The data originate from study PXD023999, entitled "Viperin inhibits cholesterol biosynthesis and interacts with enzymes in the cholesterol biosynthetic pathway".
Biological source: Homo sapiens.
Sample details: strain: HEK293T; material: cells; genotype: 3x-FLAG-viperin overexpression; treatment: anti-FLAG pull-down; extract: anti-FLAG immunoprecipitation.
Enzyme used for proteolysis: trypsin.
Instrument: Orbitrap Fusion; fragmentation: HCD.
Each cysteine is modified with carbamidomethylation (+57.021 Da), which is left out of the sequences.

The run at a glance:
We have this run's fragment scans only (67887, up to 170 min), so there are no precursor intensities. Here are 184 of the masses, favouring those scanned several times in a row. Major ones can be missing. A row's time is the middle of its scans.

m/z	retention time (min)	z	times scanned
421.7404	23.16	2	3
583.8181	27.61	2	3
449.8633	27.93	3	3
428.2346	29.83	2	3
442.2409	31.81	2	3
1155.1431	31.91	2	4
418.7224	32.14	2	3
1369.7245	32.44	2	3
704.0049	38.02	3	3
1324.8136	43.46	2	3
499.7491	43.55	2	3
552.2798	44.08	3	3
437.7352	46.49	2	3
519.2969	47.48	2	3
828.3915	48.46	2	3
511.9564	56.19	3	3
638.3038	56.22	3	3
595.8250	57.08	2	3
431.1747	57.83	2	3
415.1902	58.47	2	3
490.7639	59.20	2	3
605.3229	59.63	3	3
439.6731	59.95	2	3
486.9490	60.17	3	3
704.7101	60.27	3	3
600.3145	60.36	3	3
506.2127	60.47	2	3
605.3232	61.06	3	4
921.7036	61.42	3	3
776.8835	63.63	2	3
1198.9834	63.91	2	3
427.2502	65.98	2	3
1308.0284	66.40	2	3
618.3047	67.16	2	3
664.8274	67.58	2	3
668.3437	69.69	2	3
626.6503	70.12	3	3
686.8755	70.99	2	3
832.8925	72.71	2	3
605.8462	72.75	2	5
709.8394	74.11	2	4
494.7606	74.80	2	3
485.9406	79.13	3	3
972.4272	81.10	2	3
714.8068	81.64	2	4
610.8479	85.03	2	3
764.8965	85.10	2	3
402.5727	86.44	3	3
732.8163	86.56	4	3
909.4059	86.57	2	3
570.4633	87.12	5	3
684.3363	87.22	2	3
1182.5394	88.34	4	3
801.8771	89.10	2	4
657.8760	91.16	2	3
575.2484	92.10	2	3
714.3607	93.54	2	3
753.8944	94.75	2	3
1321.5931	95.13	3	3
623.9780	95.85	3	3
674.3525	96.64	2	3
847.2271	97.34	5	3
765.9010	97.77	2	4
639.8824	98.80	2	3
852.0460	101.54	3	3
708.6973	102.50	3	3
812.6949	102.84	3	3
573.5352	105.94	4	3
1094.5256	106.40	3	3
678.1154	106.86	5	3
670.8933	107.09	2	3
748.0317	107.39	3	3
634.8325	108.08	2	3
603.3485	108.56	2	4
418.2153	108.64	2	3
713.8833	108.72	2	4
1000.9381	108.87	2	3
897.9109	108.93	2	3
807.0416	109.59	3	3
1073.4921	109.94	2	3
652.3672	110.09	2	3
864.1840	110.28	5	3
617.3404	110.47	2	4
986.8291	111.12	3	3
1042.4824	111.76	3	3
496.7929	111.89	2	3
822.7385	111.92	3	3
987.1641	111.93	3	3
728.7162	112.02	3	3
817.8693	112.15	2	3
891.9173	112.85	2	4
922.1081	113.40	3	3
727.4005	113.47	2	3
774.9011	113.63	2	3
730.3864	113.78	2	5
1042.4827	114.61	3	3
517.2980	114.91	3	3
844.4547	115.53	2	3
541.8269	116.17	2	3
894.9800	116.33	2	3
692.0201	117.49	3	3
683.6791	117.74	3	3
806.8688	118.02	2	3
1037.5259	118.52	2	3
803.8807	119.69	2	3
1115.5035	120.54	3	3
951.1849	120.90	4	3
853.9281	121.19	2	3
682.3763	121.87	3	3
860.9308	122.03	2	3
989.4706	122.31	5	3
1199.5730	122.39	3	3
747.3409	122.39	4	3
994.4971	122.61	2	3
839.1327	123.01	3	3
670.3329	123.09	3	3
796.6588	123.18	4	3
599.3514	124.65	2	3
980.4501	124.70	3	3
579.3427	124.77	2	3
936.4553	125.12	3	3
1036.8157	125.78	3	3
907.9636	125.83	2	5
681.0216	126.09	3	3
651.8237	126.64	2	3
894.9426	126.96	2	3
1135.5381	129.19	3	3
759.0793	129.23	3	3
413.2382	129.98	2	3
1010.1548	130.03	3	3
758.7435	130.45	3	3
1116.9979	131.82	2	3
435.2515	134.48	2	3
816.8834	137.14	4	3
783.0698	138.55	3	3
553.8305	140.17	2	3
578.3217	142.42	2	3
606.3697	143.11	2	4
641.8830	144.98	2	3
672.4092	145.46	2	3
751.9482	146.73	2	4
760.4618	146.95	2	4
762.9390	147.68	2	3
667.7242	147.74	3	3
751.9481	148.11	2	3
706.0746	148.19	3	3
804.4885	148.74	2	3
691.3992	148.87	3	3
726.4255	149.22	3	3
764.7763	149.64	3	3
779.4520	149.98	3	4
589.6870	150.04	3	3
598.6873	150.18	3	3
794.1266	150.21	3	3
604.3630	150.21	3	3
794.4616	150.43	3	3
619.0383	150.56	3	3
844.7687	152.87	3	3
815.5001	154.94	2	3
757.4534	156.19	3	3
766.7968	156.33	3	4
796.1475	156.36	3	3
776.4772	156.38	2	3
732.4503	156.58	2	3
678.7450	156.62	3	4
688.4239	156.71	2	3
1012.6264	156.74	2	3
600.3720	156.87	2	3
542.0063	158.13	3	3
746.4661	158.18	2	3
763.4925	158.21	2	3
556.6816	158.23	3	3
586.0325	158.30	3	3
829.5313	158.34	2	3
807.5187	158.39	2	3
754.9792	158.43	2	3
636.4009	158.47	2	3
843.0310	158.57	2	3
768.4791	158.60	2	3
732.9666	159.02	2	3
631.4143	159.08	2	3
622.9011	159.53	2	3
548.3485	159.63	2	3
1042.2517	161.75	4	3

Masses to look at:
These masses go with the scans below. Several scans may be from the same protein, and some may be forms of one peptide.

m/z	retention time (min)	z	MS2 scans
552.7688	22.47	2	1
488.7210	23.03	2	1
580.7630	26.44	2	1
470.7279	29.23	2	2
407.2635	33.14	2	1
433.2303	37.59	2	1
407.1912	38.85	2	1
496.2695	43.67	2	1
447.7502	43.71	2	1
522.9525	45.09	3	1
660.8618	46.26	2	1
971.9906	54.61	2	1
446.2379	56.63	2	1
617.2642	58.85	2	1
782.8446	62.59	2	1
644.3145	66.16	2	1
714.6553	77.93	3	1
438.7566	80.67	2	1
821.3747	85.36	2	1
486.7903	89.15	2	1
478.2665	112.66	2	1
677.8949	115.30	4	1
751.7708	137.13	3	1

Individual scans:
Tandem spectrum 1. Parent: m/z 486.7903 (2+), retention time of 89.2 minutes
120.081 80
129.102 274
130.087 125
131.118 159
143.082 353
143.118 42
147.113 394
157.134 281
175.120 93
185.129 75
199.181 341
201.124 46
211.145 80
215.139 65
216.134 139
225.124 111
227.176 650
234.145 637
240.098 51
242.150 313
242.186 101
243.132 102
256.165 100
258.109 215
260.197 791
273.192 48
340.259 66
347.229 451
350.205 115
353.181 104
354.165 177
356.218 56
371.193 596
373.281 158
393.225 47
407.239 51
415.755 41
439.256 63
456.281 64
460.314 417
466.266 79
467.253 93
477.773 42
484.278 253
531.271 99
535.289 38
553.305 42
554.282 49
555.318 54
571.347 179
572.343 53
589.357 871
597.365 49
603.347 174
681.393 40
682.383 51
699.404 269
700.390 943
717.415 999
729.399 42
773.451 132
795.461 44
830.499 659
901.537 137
Peak annotations: 147.113 [y1]; 234.145 [y2]; 347.229 [y3]; 460.314 [y4]; 589.357 [y5]; 717.415 [y6]; 830.499 [y7]; 415.755 [y7++]; 901.537 [y8]; 143.082 [b2]; 256.165 [b3]; 129.102 [y1-H2O]; 130.087 [y1-NH3]; 216.134 [y2-H2O]; 571.347 [y5-H2O]; 699.404 [y6-H2O]; 700.390 [y6-NH3]; 350.205 [y6-H2O++]; 407.239 [y7-NH3++]; 157.134 [int AL-CO]; 185.129 [int AL]; 199.181 [int LL-CO]; 201.124 [int LS]; 215.139 [int EL-CO]; 225.124 [int EL-H2O]; 227.176 [int LL]; 240.098 [int QE-H2O]; 242.150 [int LQ]; 243.132 [int EL]; 258.109 [int QE]; 353.181 [int LQE-H2O]; 356.218 [int ELL]; 371.193 [int LQE]; 484.278 [int LQEL]
Best candidate: AALQELLSK
Probability: 99%
Protein: Small ribosomal subunit protein eS25 (RPS25, P62851)

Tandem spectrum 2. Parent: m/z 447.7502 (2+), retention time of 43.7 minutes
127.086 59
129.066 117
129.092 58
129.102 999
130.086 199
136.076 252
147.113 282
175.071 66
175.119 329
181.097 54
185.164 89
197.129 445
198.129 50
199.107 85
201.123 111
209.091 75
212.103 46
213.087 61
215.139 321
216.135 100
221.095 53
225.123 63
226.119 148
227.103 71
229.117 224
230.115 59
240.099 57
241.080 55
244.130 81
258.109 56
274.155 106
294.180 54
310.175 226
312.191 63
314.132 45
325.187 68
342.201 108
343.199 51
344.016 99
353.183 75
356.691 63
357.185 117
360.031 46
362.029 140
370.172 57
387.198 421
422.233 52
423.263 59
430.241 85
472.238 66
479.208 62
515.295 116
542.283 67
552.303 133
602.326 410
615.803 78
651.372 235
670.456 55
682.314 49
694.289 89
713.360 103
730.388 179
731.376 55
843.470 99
Peak annotations: 147.113 [y1]; 310.175 [y2]; 423.263 [y3]; 552.303 [y4]; 651.372 [y5]; 244.130 [b2]; 343.199 [b3]; 472.238 [b4]; 129.102 [y1-H2O]; 130.086 [y1-NH3]; 226.119 [b2-H2O]; 227.103 [b2-NH3]; 325.187 [b3-H2O]; 730.388 [b6-H2O]; 216.135 [a2]; 342.201 [int VEI]; 136.076 [Y immonium]
Best candidate: DKVEIYK
Probability: 99%
Protein: Exosome complex component CSL4 (EXOSC1, Q9Y3B2)

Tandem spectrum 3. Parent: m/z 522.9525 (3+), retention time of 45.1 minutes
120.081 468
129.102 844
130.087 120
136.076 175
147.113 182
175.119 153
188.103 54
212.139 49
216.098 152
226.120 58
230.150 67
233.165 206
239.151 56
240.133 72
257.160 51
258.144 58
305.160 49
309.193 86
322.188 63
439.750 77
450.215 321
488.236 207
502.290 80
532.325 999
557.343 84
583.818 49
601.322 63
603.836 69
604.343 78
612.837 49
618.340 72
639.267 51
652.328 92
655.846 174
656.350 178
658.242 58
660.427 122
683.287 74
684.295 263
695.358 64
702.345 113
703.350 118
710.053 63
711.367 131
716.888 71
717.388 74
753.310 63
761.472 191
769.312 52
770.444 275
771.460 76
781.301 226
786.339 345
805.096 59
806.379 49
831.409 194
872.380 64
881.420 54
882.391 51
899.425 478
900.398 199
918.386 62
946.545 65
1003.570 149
Peak annotations: 175.119 [y1]; 322.188 [y2]; 532.325 [y4]; 660.427 [y5]; 761.472 [y6]; 946.545 [y8]; 1003.570 [y9]; 502.290 [y9++]; 583.818 [y10++]; 655.846 [y12++]; 257.160 [b2]; 806.379 [b8]; 305.160 [y2-NH3]; 711.367 [y13-NH3++]; 239.151 [b2-H2O]; 240.133 [b2-NH3]; 120.081 [b2-H2O++]; 136.076 [Y immonium]; 656.350 [y12++ isotope]
Best candidate: KQSGYGGQTKPIFR
Probability: 99%
Protein: Large ribosomal subunit protein eL42 (RPL36A, P83881) (or a close relative)

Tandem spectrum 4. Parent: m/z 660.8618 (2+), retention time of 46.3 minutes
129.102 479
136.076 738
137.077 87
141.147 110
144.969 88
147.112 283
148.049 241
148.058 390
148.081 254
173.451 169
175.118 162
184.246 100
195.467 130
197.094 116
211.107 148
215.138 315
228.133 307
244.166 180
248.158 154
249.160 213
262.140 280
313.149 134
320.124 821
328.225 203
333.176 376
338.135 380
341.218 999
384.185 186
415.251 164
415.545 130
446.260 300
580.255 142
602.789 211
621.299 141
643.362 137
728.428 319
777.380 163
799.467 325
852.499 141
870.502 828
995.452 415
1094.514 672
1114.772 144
Peak annotations: 147.112 [y1]; 244.166 [y2]; 341.218 [y3]; 728.428 [y7]; 799.467 [y8]; 870.502 [y9]; 338.135 [b3]; 129.102 [y1-H2O]; 852.499 [y9-H2O]; 320.124 [b3-H2O]; 136.076 [Y immonium]; 137.077 [Y immonium isotope]
Best candidate: SSYIAASTAKPPK
Probability: 99%
Protein: tRNA (guanine(27)-N(2))-dimethyltransferase (TRMT1L, Q7Z2T5)

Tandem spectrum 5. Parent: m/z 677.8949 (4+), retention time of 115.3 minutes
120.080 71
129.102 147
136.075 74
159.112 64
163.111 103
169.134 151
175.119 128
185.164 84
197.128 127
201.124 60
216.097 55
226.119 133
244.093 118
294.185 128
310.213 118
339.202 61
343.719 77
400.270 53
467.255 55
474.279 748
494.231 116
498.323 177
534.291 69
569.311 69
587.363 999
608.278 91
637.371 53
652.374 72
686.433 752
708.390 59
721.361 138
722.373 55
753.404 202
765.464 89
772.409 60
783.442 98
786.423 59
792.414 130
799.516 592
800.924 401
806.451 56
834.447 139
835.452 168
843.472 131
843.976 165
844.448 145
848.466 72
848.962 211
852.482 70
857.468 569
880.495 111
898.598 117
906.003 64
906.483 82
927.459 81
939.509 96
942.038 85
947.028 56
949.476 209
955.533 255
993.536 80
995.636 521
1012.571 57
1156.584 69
Peak annotations: 175.119 [y1]; 474.279 [y4]; 587.363 [y5]; 294.185 [y5++]; 686.433 [y6]; 343.719 [y6++]; 799.516 [y7]; 995.636 [y9]; 498.323 [y9++]; 244.093 [b2]; 494.231 [b4]; 608.278 [b5]; 721.361 [b6]; 834.447 [b7]; 949.476 [b8]; 708.390 [b12++]; 772.409 [b13++]; 800.924 [b14++]; 534.291 [b14+++]; 857.468 [b15++]; 906.003 [b16++]; 955.533 [b17++]; 792.414 [b14-NH3++]; 848.466 [b15-H2O++]; 848.962 [b15-NH3++]; 947.028 [b17-NH3++]; 216.097 [a2]; 806.451 [a7]; 169.134 [int PV-CO]; 197.128 [int PV]; 226.119 [int PQ]; 310.213 [int IPV]; 339.202 [int PQL]; 637.371 [int PQLQGI]
Best candidate: NELHNLLDKPQLQGIPVLVLGNKR
Probability: 99%
Protein: ADP-ribosylation factor-like protein 8B (ARL8B, Q9NVJ2) (or a close relative)

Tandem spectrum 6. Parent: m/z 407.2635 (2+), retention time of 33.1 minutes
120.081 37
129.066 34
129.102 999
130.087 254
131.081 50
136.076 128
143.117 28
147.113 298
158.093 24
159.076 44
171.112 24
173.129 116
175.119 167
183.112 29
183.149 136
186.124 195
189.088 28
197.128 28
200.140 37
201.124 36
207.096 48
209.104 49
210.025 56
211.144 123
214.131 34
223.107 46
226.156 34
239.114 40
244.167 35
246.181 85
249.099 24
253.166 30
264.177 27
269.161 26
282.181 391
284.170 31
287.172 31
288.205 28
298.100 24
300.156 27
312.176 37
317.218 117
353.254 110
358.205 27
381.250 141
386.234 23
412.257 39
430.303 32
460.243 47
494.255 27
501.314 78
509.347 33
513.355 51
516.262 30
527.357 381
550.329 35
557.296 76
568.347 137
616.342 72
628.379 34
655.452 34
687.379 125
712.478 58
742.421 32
Peak annotations: 147.113 [y1]; 246.181 [y2]; 317.218 [y3]; 430.303 [y4]; 527.357 [y5]; 655.452 [y6]; 712.478 [y7]; 159.076 [b2]; 287.172 [b3]; 568.347 [b6]; 129.102 [y1-H2O]; 130.087 [y1-NH3]; 269.161 [b3-H2O]; 550.329 [b6-H2O]; 131.081 [a2]; 282.181 [int PIA]; 381.250 [int PIAV]
Best candidate: TGKPIAVK
Probability: 99%
Protein: Cold shock domain-containing protein E1 (CSDE1, O75534)

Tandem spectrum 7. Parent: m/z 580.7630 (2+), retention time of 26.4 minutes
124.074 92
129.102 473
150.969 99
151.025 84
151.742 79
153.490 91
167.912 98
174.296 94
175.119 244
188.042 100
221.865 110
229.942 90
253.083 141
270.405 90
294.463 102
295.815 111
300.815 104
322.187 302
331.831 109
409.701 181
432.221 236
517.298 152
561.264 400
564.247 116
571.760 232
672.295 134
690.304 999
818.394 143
Peak annotations: 175.119 [y1]; 432.221 [y3]; 561.264 [y4]; 690.304 [y5]; 818.394 [y6]; 409.701 [y6++]; 672.295 [y5-H2O]; 571.760 [prec-H2O++]
Best candidate: [Gln->pyro-Glu]-QGSSKEEQER
Probability: 99%
Protein: Nucleolar protein 14 (NOP14, P78316)

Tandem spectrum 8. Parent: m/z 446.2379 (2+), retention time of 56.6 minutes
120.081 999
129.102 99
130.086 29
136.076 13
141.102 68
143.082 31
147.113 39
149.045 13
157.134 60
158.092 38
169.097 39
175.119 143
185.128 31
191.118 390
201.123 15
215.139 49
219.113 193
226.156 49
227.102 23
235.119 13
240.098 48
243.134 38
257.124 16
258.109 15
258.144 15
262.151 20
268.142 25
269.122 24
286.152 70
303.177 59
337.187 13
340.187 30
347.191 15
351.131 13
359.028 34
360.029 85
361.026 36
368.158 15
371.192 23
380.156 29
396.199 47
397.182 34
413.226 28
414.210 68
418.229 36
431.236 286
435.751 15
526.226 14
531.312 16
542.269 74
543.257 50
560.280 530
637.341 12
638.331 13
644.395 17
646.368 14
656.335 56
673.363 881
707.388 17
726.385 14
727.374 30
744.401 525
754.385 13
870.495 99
Peak annotations: 175.119 [y1]; 303.177 [y2]; 431.236 [y3]; 560.280 [y4]; 673.363 [y5]; 337.187 [y5++]; 744.401 [y6]; 219.113 [b2]; 158.092 [y1-NH3]; 286.152 [y2-NH3]; 413.226 [y3-H2O]; 414.210 [y3-NH3]; 542.269 [y4-H2O]; 543.257 [y4-NH3]; 656.335 [y5-NH3]; 726.385 [y6-H2O]; 727.374 [y6-NH3]; 191.118 [a2]; 157.134 [int AL-CO]; 185.128 [int AL]; 215.139 [int LE-CO]; 240.098 [int EQ-H2O]; 243.134 [int LE]; 257.124 [int QQ]; 258.109 [int EQ]; 371.192 [int LEQ]; 120.081 [F immonium]
Best candidate: FALEQQR
Probability: 99%
Protein: Nucleolar protein 14 (NOP14, P78316)

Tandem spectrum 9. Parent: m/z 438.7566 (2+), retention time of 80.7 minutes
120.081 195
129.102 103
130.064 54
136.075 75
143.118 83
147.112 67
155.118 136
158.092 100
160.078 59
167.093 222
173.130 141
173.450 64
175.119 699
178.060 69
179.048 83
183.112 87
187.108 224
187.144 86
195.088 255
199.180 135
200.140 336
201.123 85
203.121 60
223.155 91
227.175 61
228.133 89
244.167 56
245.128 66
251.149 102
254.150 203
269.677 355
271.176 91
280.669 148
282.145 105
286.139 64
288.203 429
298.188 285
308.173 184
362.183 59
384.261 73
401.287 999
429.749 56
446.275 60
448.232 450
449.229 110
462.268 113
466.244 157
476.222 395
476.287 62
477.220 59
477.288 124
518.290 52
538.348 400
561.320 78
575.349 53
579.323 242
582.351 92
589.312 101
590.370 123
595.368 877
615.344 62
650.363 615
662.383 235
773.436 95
Peak annotations: 175.119 [y1]; 288.203 [y2]; 401.287 [y3]; 538.348 [y4]; 269.677 [y4++]; 595.368 [y5]; 298.188 [y5++]; 282.145 [b3]; 476.222 [b5]; 589.312 [b6]; 158.092 [y1-NH3]; 271.176 [y2-NH3]; 384.261 [y3-NH3]; 254.150 [a3]; 448.232 [a5]; 429.749 [prec-H2O++]; 167.093 [int GH-CO]; 195.088 [int GH]; 199.180 [int LL-CO]; 223.155 [int HL-CO]; 227.175 [int LL]; 228.133 [int GIG]; 251.149 [int HL]; 308.173 [int IGH]
Best candidate: [Gln->pyro-Glu]-QGIGHLLR
Probability: 99%
Protein: Spartin (SPART, Q8N0X7)

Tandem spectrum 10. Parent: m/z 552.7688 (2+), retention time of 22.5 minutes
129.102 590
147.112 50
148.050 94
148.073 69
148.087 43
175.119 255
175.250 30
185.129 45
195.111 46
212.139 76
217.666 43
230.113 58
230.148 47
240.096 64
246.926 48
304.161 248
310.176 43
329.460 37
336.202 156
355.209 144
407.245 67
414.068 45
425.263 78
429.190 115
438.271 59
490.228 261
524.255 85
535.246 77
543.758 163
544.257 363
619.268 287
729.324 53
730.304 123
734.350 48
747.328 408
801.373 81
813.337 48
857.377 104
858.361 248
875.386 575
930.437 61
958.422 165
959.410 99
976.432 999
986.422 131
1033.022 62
Peak annotations: 175.119 [y1]; 304.161 [y2]; 490.228 [y4]; 619.268 [y5]; 747.328 [y6]; 875.386 [y7]; 976.432 [y8]; 230.148 [b2]; 801.373 [b7]; 730.304 [y6-NH3]; 857.377 [y7-H2O]; 858.361 [y7-NH3]; 429.190 [y7-H2O++]; 958.422 [y8-H2O]; 959.410 [y8-NH3]; 212.139 [b2-H2O]; 543.758 [prec-H2O++]; 544.257 [prec-NH3++]; 230.113 [int TQ]
Best candidate: KTQQEGEER
Probability: 99%
Protein: Nucleolar protein 14 (NOP14, P78316)

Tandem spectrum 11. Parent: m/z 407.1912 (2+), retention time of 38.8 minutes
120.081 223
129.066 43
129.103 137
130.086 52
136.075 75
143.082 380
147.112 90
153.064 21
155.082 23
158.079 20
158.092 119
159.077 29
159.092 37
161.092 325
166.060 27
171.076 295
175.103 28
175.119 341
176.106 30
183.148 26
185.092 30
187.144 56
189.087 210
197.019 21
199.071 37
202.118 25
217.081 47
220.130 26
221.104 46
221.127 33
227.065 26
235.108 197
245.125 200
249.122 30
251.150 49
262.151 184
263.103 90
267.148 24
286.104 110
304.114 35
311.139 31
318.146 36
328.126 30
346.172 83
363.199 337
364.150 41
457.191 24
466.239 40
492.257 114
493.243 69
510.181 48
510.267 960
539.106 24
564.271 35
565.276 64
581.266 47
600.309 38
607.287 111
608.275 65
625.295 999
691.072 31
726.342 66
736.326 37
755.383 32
Peak annotations: 175.119 [y1]; 262.151 [y2]; 363.199 [y3]; 510.267 [y4]; 625.295 [y5]; 726.342 [y6]; 189.087 [b2]; 304.114 [b3]; 158.092 [y1-NH3]; 245.125 [y2-NH3]; 346.172 [y3-NH3]; 492.257 [y4-H2O]; 493.243 [y4-NH3]; 607.287 [y5-H2O]; 171.076 [b2-H2O]; 286.104 [b3-H2O]; 161.092 [a2]; 199.071 [int TD-H2O]; 217.081 [int TD]; 221.127 [int FT-CO]; 235.108 [int DF-CO]; 249.122 [int FT]; 263.103 [int DF]; 364.150 [int TDF]; 120.081 [F immonium]
Best candidate: STDFTSR
Probability: 99%
Protein: ATP-dependent RNA helicase DHX15 (DHX15, O43143)

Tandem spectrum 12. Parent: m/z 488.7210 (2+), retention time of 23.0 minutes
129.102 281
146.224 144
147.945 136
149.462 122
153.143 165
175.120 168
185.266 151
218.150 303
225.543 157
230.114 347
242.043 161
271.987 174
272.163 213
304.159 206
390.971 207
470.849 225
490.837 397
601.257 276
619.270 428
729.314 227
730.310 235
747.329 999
Relative to scan 10, this peptide measures about 128.10 Da lighter. Shared peaks include scan 10's y1, y2, y5 and y6.
Peak annotations: 175.120 [y1]; 304.159 [y2]; 619.270 [y5]; 747.329 [y6]; 230.114 [b2]; 601.257 [y5-H2O]; 729.314 [y6-H2O]; 730.310 [y6-NH3]
Best candidate: TQQEGEER
Probability: 95%
Protein: Nucleolar protein 14 (NOP14, P78316)

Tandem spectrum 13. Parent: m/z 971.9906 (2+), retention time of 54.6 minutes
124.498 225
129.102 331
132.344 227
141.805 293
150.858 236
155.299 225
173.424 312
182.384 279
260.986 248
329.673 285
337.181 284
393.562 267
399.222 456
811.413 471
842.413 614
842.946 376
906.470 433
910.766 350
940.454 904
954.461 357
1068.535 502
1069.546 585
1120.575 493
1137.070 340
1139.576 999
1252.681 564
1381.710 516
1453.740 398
Peak annotations: 811.413 [y6]; 940.454 [y7]; 1068.535 [y8]; 1139.576 [y9]; 1252.681 [y10]; 1381.710 [y11]; 1069.546 [y8 isotope]
Best candidate: MKTEAELAKEEQEHLR selected as M+1
Probability: 90%
Protein: Nucleolar protein 14 (NOP14, P78316)

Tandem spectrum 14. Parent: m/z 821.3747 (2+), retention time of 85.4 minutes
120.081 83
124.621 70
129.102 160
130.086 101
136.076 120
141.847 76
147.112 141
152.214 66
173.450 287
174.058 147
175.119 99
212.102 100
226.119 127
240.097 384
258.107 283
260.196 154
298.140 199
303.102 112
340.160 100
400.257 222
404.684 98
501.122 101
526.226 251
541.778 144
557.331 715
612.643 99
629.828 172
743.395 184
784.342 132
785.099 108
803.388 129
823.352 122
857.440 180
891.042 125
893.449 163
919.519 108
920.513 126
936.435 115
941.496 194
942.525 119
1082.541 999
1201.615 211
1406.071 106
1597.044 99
Peak annotations: 147.112 [y1]; 260.196 [y2]; 557.331 [y5]; 743.395 [y7]; 857.440 [y8]; 1082.541 [y10]; 541.778 [y10++]; 174.058 [b1]; 303.102 [b2]; 129.102 [y1-H2O]; 130.086 [y1-NH3]; 298.140 [int EPA]; 340.160 [int PQN]; 526.226 [int PQNGE]
Best candidate: [Acetyl]-MEQEPQNGEPAEIK
Probability: 99%
Protein: Spartin (SPART, Q8N0X7)

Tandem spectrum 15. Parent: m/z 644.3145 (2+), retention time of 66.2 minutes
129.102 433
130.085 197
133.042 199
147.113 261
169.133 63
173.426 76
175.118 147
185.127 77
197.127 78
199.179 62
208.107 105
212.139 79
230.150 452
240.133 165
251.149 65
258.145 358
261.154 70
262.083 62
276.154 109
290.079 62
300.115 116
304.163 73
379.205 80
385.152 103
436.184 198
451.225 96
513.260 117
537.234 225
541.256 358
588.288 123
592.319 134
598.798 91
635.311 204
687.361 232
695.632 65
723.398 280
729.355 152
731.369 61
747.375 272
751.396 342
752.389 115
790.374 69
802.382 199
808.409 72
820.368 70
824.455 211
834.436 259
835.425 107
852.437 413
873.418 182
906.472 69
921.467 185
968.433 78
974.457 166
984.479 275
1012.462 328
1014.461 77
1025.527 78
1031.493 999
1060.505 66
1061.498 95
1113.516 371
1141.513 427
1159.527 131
Peak annotations: 147.113 [y1]; 276.154 [y2]; 436.184 [y3]; 537.234 [y4]; 747.375 [y6]; 385.152 [b3]; 541.256 [b4]; 751.396 [b6]; 852.437 [b7]; 1012.462 [b8]; 1141.513 [b9]; 129.102 [y1-H2O]; 130.085 [y1-NH3]; 258.145 [y2-H2O]; 729.355 [y6-H2O]; 834.436 [b7-H2O]; 835.425 [b7-NH3]; 197.127 [a2]; 513.260 [a4]; 723.398 [a6]; 984.479 [a8]; 1113.516 [a9]; 635.311 [prec-H2O++]; 133.042 [C(cam) immonium]
Best candidate: [Gln->pyro-Glu]-QLCRPLTCEK
Probability: 99%
Protein: Nucleolar protein 14 (NOP14, P78316)

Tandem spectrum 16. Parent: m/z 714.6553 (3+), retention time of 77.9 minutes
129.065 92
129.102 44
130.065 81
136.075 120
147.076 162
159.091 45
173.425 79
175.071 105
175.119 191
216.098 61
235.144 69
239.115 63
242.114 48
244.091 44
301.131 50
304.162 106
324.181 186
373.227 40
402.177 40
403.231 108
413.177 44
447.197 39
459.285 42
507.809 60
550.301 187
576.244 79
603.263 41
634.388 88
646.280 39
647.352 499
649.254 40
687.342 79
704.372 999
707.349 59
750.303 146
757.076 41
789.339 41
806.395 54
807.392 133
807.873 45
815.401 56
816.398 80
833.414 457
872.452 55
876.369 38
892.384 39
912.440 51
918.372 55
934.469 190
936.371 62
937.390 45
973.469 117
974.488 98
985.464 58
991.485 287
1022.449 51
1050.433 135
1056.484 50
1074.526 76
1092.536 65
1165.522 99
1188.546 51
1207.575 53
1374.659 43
Peak annotations: 175.119 [y1]; 304.162 [y2]; 403.231 [y3]; 550.301 [y4]; 647.352 [y5]; 324.181 [y5++]; 704.372 [y6]; 833.414 [y7]; 934.469 [y8]; 991.485 [y9]; 1092.536 [y10]; 175.071 [b2]; 649.254 [b6]; 750.303 [b7]; 936.371 [b8]; 1050.433 [b9]; 576.244 [b10++]; 687.342 [y6-NH3]; 815.401 [y7-H2O]; 816.398 [y7-NH3]; 973.469 [y9-H2O]; 1074.526 [y10-H2O]; 1188.546 [y11-H2O]; 1374.659 [y12-H2O]; 244.091 [b3-H2O]; 918.372 [b8-H2O]; 646.280 [b12-H2O++]; 147.076 [a2]; 216.098 [int NT]; 239.115 [int HT]; 301.131 [int YH]; 402.177 [int YHT]; 136.075 [Y immonium]; 159.091 [W immonium]
Best candidate: SSSSYHTWNTGTEGPFVER
Probability: 99%
Protein: Gem-associated protein 5 (GEMIN5, Q8TEQ6)

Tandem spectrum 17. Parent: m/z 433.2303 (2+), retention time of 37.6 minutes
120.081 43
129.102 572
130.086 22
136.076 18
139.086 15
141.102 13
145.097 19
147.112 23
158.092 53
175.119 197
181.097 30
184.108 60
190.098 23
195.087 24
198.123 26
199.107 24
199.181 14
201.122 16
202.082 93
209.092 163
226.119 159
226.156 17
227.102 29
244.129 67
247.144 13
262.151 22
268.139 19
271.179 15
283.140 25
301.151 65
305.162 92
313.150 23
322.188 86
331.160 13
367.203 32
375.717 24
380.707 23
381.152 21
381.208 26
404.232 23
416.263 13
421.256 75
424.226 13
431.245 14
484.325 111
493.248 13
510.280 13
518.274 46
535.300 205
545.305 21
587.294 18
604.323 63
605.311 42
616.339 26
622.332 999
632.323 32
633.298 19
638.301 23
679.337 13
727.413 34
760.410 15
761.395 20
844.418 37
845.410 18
Peak annotations: 175.119 [y1]; 322.188 [y2]; 421.256 [y3]; 535.300 [y4]; 622.332 [y5]; 375.717 [y6++]; 244.129 [b2]; 331.160 [b3]; 158.092 [y1-NH3]; 305.162 [y2-NH3]; 404.232 [y3-NH3]; 518.274 [y4-NH3]; 604.323 [y5-H2O]; 605.311 [y5-NH3]; 367.203 [y6-NH3++]; 226.119 [b2-H2O]; 227.102 [b2-NH3]; 313.150 [b3-H2O]; 424.226 [prec-H2O++]; 202.082 [int SN]; 247.144 [int VF]; 283.140 [int SNV-H2O]; 301.151 [int SNV]; 120.081 [F immonium]
Best candidate: DKSNVFR
Probability: 99%
Protein: Nucleolar protein 14 (NOP14, P78316)

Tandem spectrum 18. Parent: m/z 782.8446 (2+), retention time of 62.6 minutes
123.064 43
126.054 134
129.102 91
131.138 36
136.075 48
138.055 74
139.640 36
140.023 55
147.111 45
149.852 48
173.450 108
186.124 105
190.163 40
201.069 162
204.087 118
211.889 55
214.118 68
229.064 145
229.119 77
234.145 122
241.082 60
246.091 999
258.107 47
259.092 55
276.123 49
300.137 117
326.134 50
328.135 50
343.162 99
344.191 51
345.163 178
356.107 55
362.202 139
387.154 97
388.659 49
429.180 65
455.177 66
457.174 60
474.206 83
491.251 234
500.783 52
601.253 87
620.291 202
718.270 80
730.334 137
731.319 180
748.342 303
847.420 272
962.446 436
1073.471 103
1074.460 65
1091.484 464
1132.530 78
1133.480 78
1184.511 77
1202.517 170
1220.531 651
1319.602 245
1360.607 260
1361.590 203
Peak annotations: 147.111 [y1]; 234.145 [y2]; 362.202 [y3]; 491.251 [y4]; 620.291 [y5]; 748.342 [y6]; 847.420 [y7]; 962.446 [y8]; 1091.484 [y9]; 1220.531 [y10]; 1319.602 [y11]; 246.091 [b2]; 345.163 [b3]; 474.206 [b4]; 718.270 [b6]; 1074.460 [b9]; 129.102 [y1-H2O]; 344.191 [y3-H2O]; 730.334 [y6-H2O]; 731.319 [y6-NH3]; 1073.471 [y9-H2O]; 1202.517 [y10-H2O]; 229.064 [b2-NH3]; 328.135 [b3-NH3]; 457.174 [b4-NH3]; 186.124 [int NV-CO]; 214.118 [int NV]; 229.119 [int VE]; 241.082 [int EE-H2O]; 258.107 [int QE]; 259.092 [int EE]; 343.162 [int NVE]; 387.154 [int QEE]
Best candidate: MNVEEDVQEEQSK
Probability: 99%
Protein: Nucleolar protein 14 (NOP14, P78316)

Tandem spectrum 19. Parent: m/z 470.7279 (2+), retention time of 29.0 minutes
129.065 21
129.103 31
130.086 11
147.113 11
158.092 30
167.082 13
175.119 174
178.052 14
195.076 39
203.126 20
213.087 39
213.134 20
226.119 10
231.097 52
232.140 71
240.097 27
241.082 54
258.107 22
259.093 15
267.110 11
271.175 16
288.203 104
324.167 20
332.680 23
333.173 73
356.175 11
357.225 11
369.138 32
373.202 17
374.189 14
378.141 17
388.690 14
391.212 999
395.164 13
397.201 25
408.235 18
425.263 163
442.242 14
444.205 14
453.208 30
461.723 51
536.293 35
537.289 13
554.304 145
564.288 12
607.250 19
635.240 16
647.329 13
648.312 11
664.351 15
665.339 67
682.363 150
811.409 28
Peak annotations: 175.119 [y1]; 288.203 [y2]; 425.263 [y3]; 554.304 [y4]; 682.363 [y5]; 811.409 [y6]; 259.093 [b2]; 158.092 [y1-NH3]; 271.175 [y2-NH3]; 408.235 [y3-NH3]; 536.293 [y4-H2O]; 664.351 [y5-H2O]; 665.339 [y5-NH3]; 332.680 [y5-H2O++]; 333.173 [y5-NH3++]; 397.201 [y6-H2O++]; 241.082 [b2-H2O]; 369.138 [b3-H2O]; 635.240 [b5-H2O]; 231.097 [a2]; 461.723 [prec-H2O++]; 240.097 [int EQ-H2O]; 258.107 [int EQ]; 267.110 [int EH]
Best candidate: EEQEHLR
Probability: 99%
Protein: Nucleolar protein 14 (NOP14, P78316)

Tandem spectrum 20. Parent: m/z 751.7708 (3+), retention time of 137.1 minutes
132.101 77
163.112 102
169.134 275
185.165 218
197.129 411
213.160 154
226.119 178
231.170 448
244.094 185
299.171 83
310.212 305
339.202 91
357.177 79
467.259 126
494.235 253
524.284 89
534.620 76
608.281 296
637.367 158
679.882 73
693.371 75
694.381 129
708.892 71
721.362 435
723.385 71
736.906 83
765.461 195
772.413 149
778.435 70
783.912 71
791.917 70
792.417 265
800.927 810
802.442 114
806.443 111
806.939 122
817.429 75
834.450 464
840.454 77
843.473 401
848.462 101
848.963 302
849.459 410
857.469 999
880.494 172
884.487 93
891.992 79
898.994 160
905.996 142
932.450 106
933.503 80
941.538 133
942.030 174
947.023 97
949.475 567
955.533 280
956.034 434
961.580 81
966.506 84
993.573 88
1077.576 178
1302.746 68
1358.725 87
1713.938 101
Relative to scan 5, the neutral mass is about 455.26 Da lighter. Shared peaks include scan 5's b6, b7, b8, b13++, b14++, b15++, b16++ and b17++. Shifted by that mass: that scan's y5 to 132.101 (y1 here), y6 to 231.170 (y2 here).
Peak annotations: 132.101 [y1]; 231.170 [y2]; 244.094 [b2]; 357.177 [b3]; 494.235 [b4]; 608.281 [b5]; 721.362 [b6]; 834.450 [b7]; 949.475 [b8]; 1077.576 [b9]; 772.413 [b13++]; 800.927 [b14++]; 1713.938 [b15]; 857.469 [b15++]; 905.996 [b16++]; 955.533 [b17++]; 213.160 [y2-H2O]; 817.429 [b7-NH3]; 932.450 [b8-NH3]; 791.917 [b14-H2O++]; 792.417 [b14-NH3++]; 848.462 [b15-H2O++]; 848.963 [b15-NH3++]; 947.023 [b17-NH3++]; 693.371 [a6]; 169.134 [int PV-CO]; 197.129 [int PV]; 226.119 [int PQ]; 299.171 [int LQG]; 310.212 [int IPV]; 339.202 [int PQL]; 467.259 [int PQLQ]; 524.284 [int PQLQG]; 637.367 [int PQLQGI]; 849.459 [b15-NH3++ isotope]; 956.034 [b17++ isotope]
Best candidate: NELHNLLDKPQLQGIPVLVL
Probability: 99%
Protein: ADP-ribosylation factor-like protein 8B (ARL8B, Q9NVJ2) (or a close relative)

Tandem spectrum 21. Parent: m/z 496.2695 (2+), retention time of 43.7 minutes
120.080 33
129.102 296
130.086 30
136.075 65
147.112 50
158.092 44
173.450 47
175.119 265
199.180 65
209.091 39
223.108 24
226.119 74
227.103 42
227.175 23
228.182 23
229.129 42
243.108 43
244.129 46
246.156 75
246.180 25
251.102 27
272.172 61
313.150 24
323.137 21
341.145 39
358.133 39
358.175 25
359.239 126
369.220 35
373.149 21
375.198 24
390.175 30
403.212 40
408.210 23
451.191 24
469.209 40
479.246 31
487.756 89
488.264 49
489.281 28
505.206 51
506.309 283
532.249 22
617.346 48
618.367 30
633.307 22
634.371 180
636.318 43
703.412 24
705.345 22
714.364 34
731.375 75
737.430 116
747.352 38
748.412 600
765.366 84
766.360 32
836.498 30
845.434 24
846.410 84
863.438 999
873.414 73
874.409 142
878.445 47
Peak annotations: 175.119 [y1]; 246.156 [y2]; 359.239 [y3]; 506.309 [y4]; 634.371 [y5]; 748.412 [y6]; 863.438 [y7]; 244.129 [b2]; 358.175 [b3]; 633.307 [b5]; 158.092 [y1-NH3]; 229.129 [y2-NH3]; 489.281 [y4-NH3]; 617.346 [y5-NH3]; 845.434 [y7-H2O]; 846.410 [y7-NH3]; 226.119 [b2-H2O]; 227.103 [b2-NH3]; 341.145 [b3-NH3]; 469.209 [b4-NH3]; 487.756 [prec-NH3++]; 243.108 [int NQ]; 390.175 [int NQF]; 505.206 [int DNQF]; 120.080 [F immonium]
Best candidate: KDNQFLAR
Probability: 99%
Protein: Nucleolar protein 14 (NOP14, P78316)

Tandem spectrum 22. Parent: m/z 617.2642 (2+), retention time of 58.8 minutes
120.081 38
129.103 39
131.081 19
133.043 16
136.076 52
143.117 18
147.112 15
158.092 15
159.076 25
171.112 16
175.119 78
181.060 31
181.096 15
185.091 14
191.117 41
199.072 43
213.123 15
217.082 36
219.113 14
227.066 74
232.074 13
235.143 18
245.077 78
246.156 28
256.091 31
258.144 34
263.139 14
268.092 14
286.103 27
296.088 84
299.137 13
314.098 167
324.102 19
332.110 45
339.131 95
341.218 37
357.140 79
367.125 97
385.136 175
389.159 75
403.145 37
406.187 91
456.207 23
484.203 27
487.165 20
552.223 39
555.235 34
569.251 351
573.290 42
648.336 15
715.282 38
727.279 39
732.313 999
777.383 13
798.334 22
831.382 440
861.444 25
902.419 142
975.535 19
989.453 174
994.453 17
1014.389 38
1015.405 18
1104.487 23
Peak annotations: 175.119 [y1]; 246.156 [y2]; 406.187 [y3]; 569.251 [y4]; 732.313 [y5]; 831.382 [y6]; 902.419 [y7]; 989.453 [y8]; 1104.487 [y9]; 245.077 [b2]; 332.110 [b3]; 403.145 [b4]; 158.092 [y1-NH3]; 389.159 [y3-NH3]; 552.223 [y4-NH3]; 715.282 [y5-NH3]; 227.066 [b2-H2O]; 314.098 [b3-H2O]; 385.136 [b4-H2O]; 484.203 [b5-H2O]; 217.082 [a2]; 131.081 [int SA-CO]; 143.117 [int AV-CO]; 159.076 [int SA]; 171.112 [int AV]; 232.074 [int CA]; 235.143 [int VY-CO]; 258.144 [int SAV]; 263.139 [int VY]; 324.102 [int YC]; 487.165 [int YYC]; 133.043 [C(cam) immonium]; 136.076 [Y immonium]
Best candidate: EDSAVYYCAR
Probability: 99%

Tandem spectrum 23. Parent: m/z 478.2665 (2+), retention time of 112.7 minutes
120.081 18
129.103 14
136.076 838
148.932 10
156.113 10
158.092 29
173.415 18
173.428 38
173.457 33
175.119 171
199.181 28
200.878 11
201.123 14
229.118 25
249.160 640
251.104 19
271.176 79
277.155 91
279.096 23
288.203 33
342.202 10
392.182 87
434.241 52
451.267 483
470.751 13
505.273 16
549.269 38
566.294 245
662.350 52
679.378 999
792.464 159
Peak annotations: 175.119 [y1]; 288.203 [y2]; 451.267 [y3]; 566.294 [y4]; 679.378 [y5]; 792.464 [y6]; 277.155 [b2]; 158.092 [y1-NH3]; 271.176 [y2-NH3]; 434.241 [y3-NH3]; 549.269 [y4-NH3]; 662.350 [y5-NH3]; 249.160 [a2]; 201.123 [int LD-CO]; 229.118 [int LD]; 251.104 [int DY-CO]; 279.096 [int DY]; 342.202 [int ILD]; 392.182 [int LDY]; 136.076 [Y immonium]
Best candidate: YILDYLR
Probability: 99%
Protein: BTB/POZ domain-containing protein KCTD12 (KCTD12, Q96CX2) (or a close relative)

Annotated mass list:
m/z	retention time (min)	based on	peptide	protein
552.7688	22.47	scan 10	KTQQEGEER	NOP14
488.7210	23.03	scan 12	TQQEGEER	NOP14
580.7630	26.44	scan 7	[Gln->pyro-Glu]-QGSSKEEQER	NOP14
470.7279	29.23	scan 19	EEQEHLR	NOP14
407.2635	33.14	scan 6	TGKPIAVK	CSDE1
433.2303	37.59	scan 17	DKSNVFR	NOP14
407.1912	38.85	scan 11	STDFTSR	DHX15
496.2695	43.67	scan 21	KDNQFLAR	NOP14
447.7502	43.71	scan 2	DKVEIYK	EXOSC1
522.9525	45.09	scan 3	KQSGYGGQTKPIFR	RPL36A (or a close relative)
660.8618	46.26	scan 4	SSYIAASTAKPPK	TRMT1L
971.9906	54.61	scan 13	MKTEAELAKEEQEHLR selected as M+1	NOP14
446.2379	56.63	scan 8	FALEQQR	NOP14
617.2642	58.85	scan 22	EDSAVYYCAR	-
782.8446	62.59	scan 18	MNVEEDVQEEQSK	NOP14
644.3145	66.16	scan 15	[Gln->pyro-Glu]-QLCRPLTCEK	NOP14
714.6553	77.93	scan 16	SSSSYHTWNTGTEGPFVER	GEMIN5
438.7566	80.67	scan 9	[Gln->pyro-Glu]-QGIGHLLR	SPART
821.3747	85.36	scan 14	[Acetyl]-MEQEPQNGEPAEIK	SPART
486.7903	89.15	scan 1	AALQELLSK	RPS25
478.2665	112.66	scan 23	YILDYLR	KCTD12 (or a close relative)
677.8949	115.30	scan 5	NELHNLLDKPQLQGIPVLVLGNKR	ARL8B (or a close relative)
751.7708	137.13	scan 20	NELHNLLDKPQLQGIPVLVL	ARL8B (or a close relative)

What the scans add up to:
- Scans 5 and 20: 2 peptides of ADP-ribosylation factor-like protein 8B (ARL8B, Q9NVJ2). These scans cover residues 109-132 of its 186 residues. Each could also come from a close relative.
- Scans 7, 8, 10, 12, 13, 15, 17, 18, 19 and 21: 10 peptides of Nucleolar protein 14 (NOP14, P78316). These scans cover residues 78-84, 105-111, 175-183, 272-287, 338-350, 748-757, 780-789 and 809-816 of its 857 residues.
- Scans 9 and 14: 2 peptides of Spartin (SPART, Q8N0X7). These scans cover residues 1-14 and 48-55 of its 666 residues.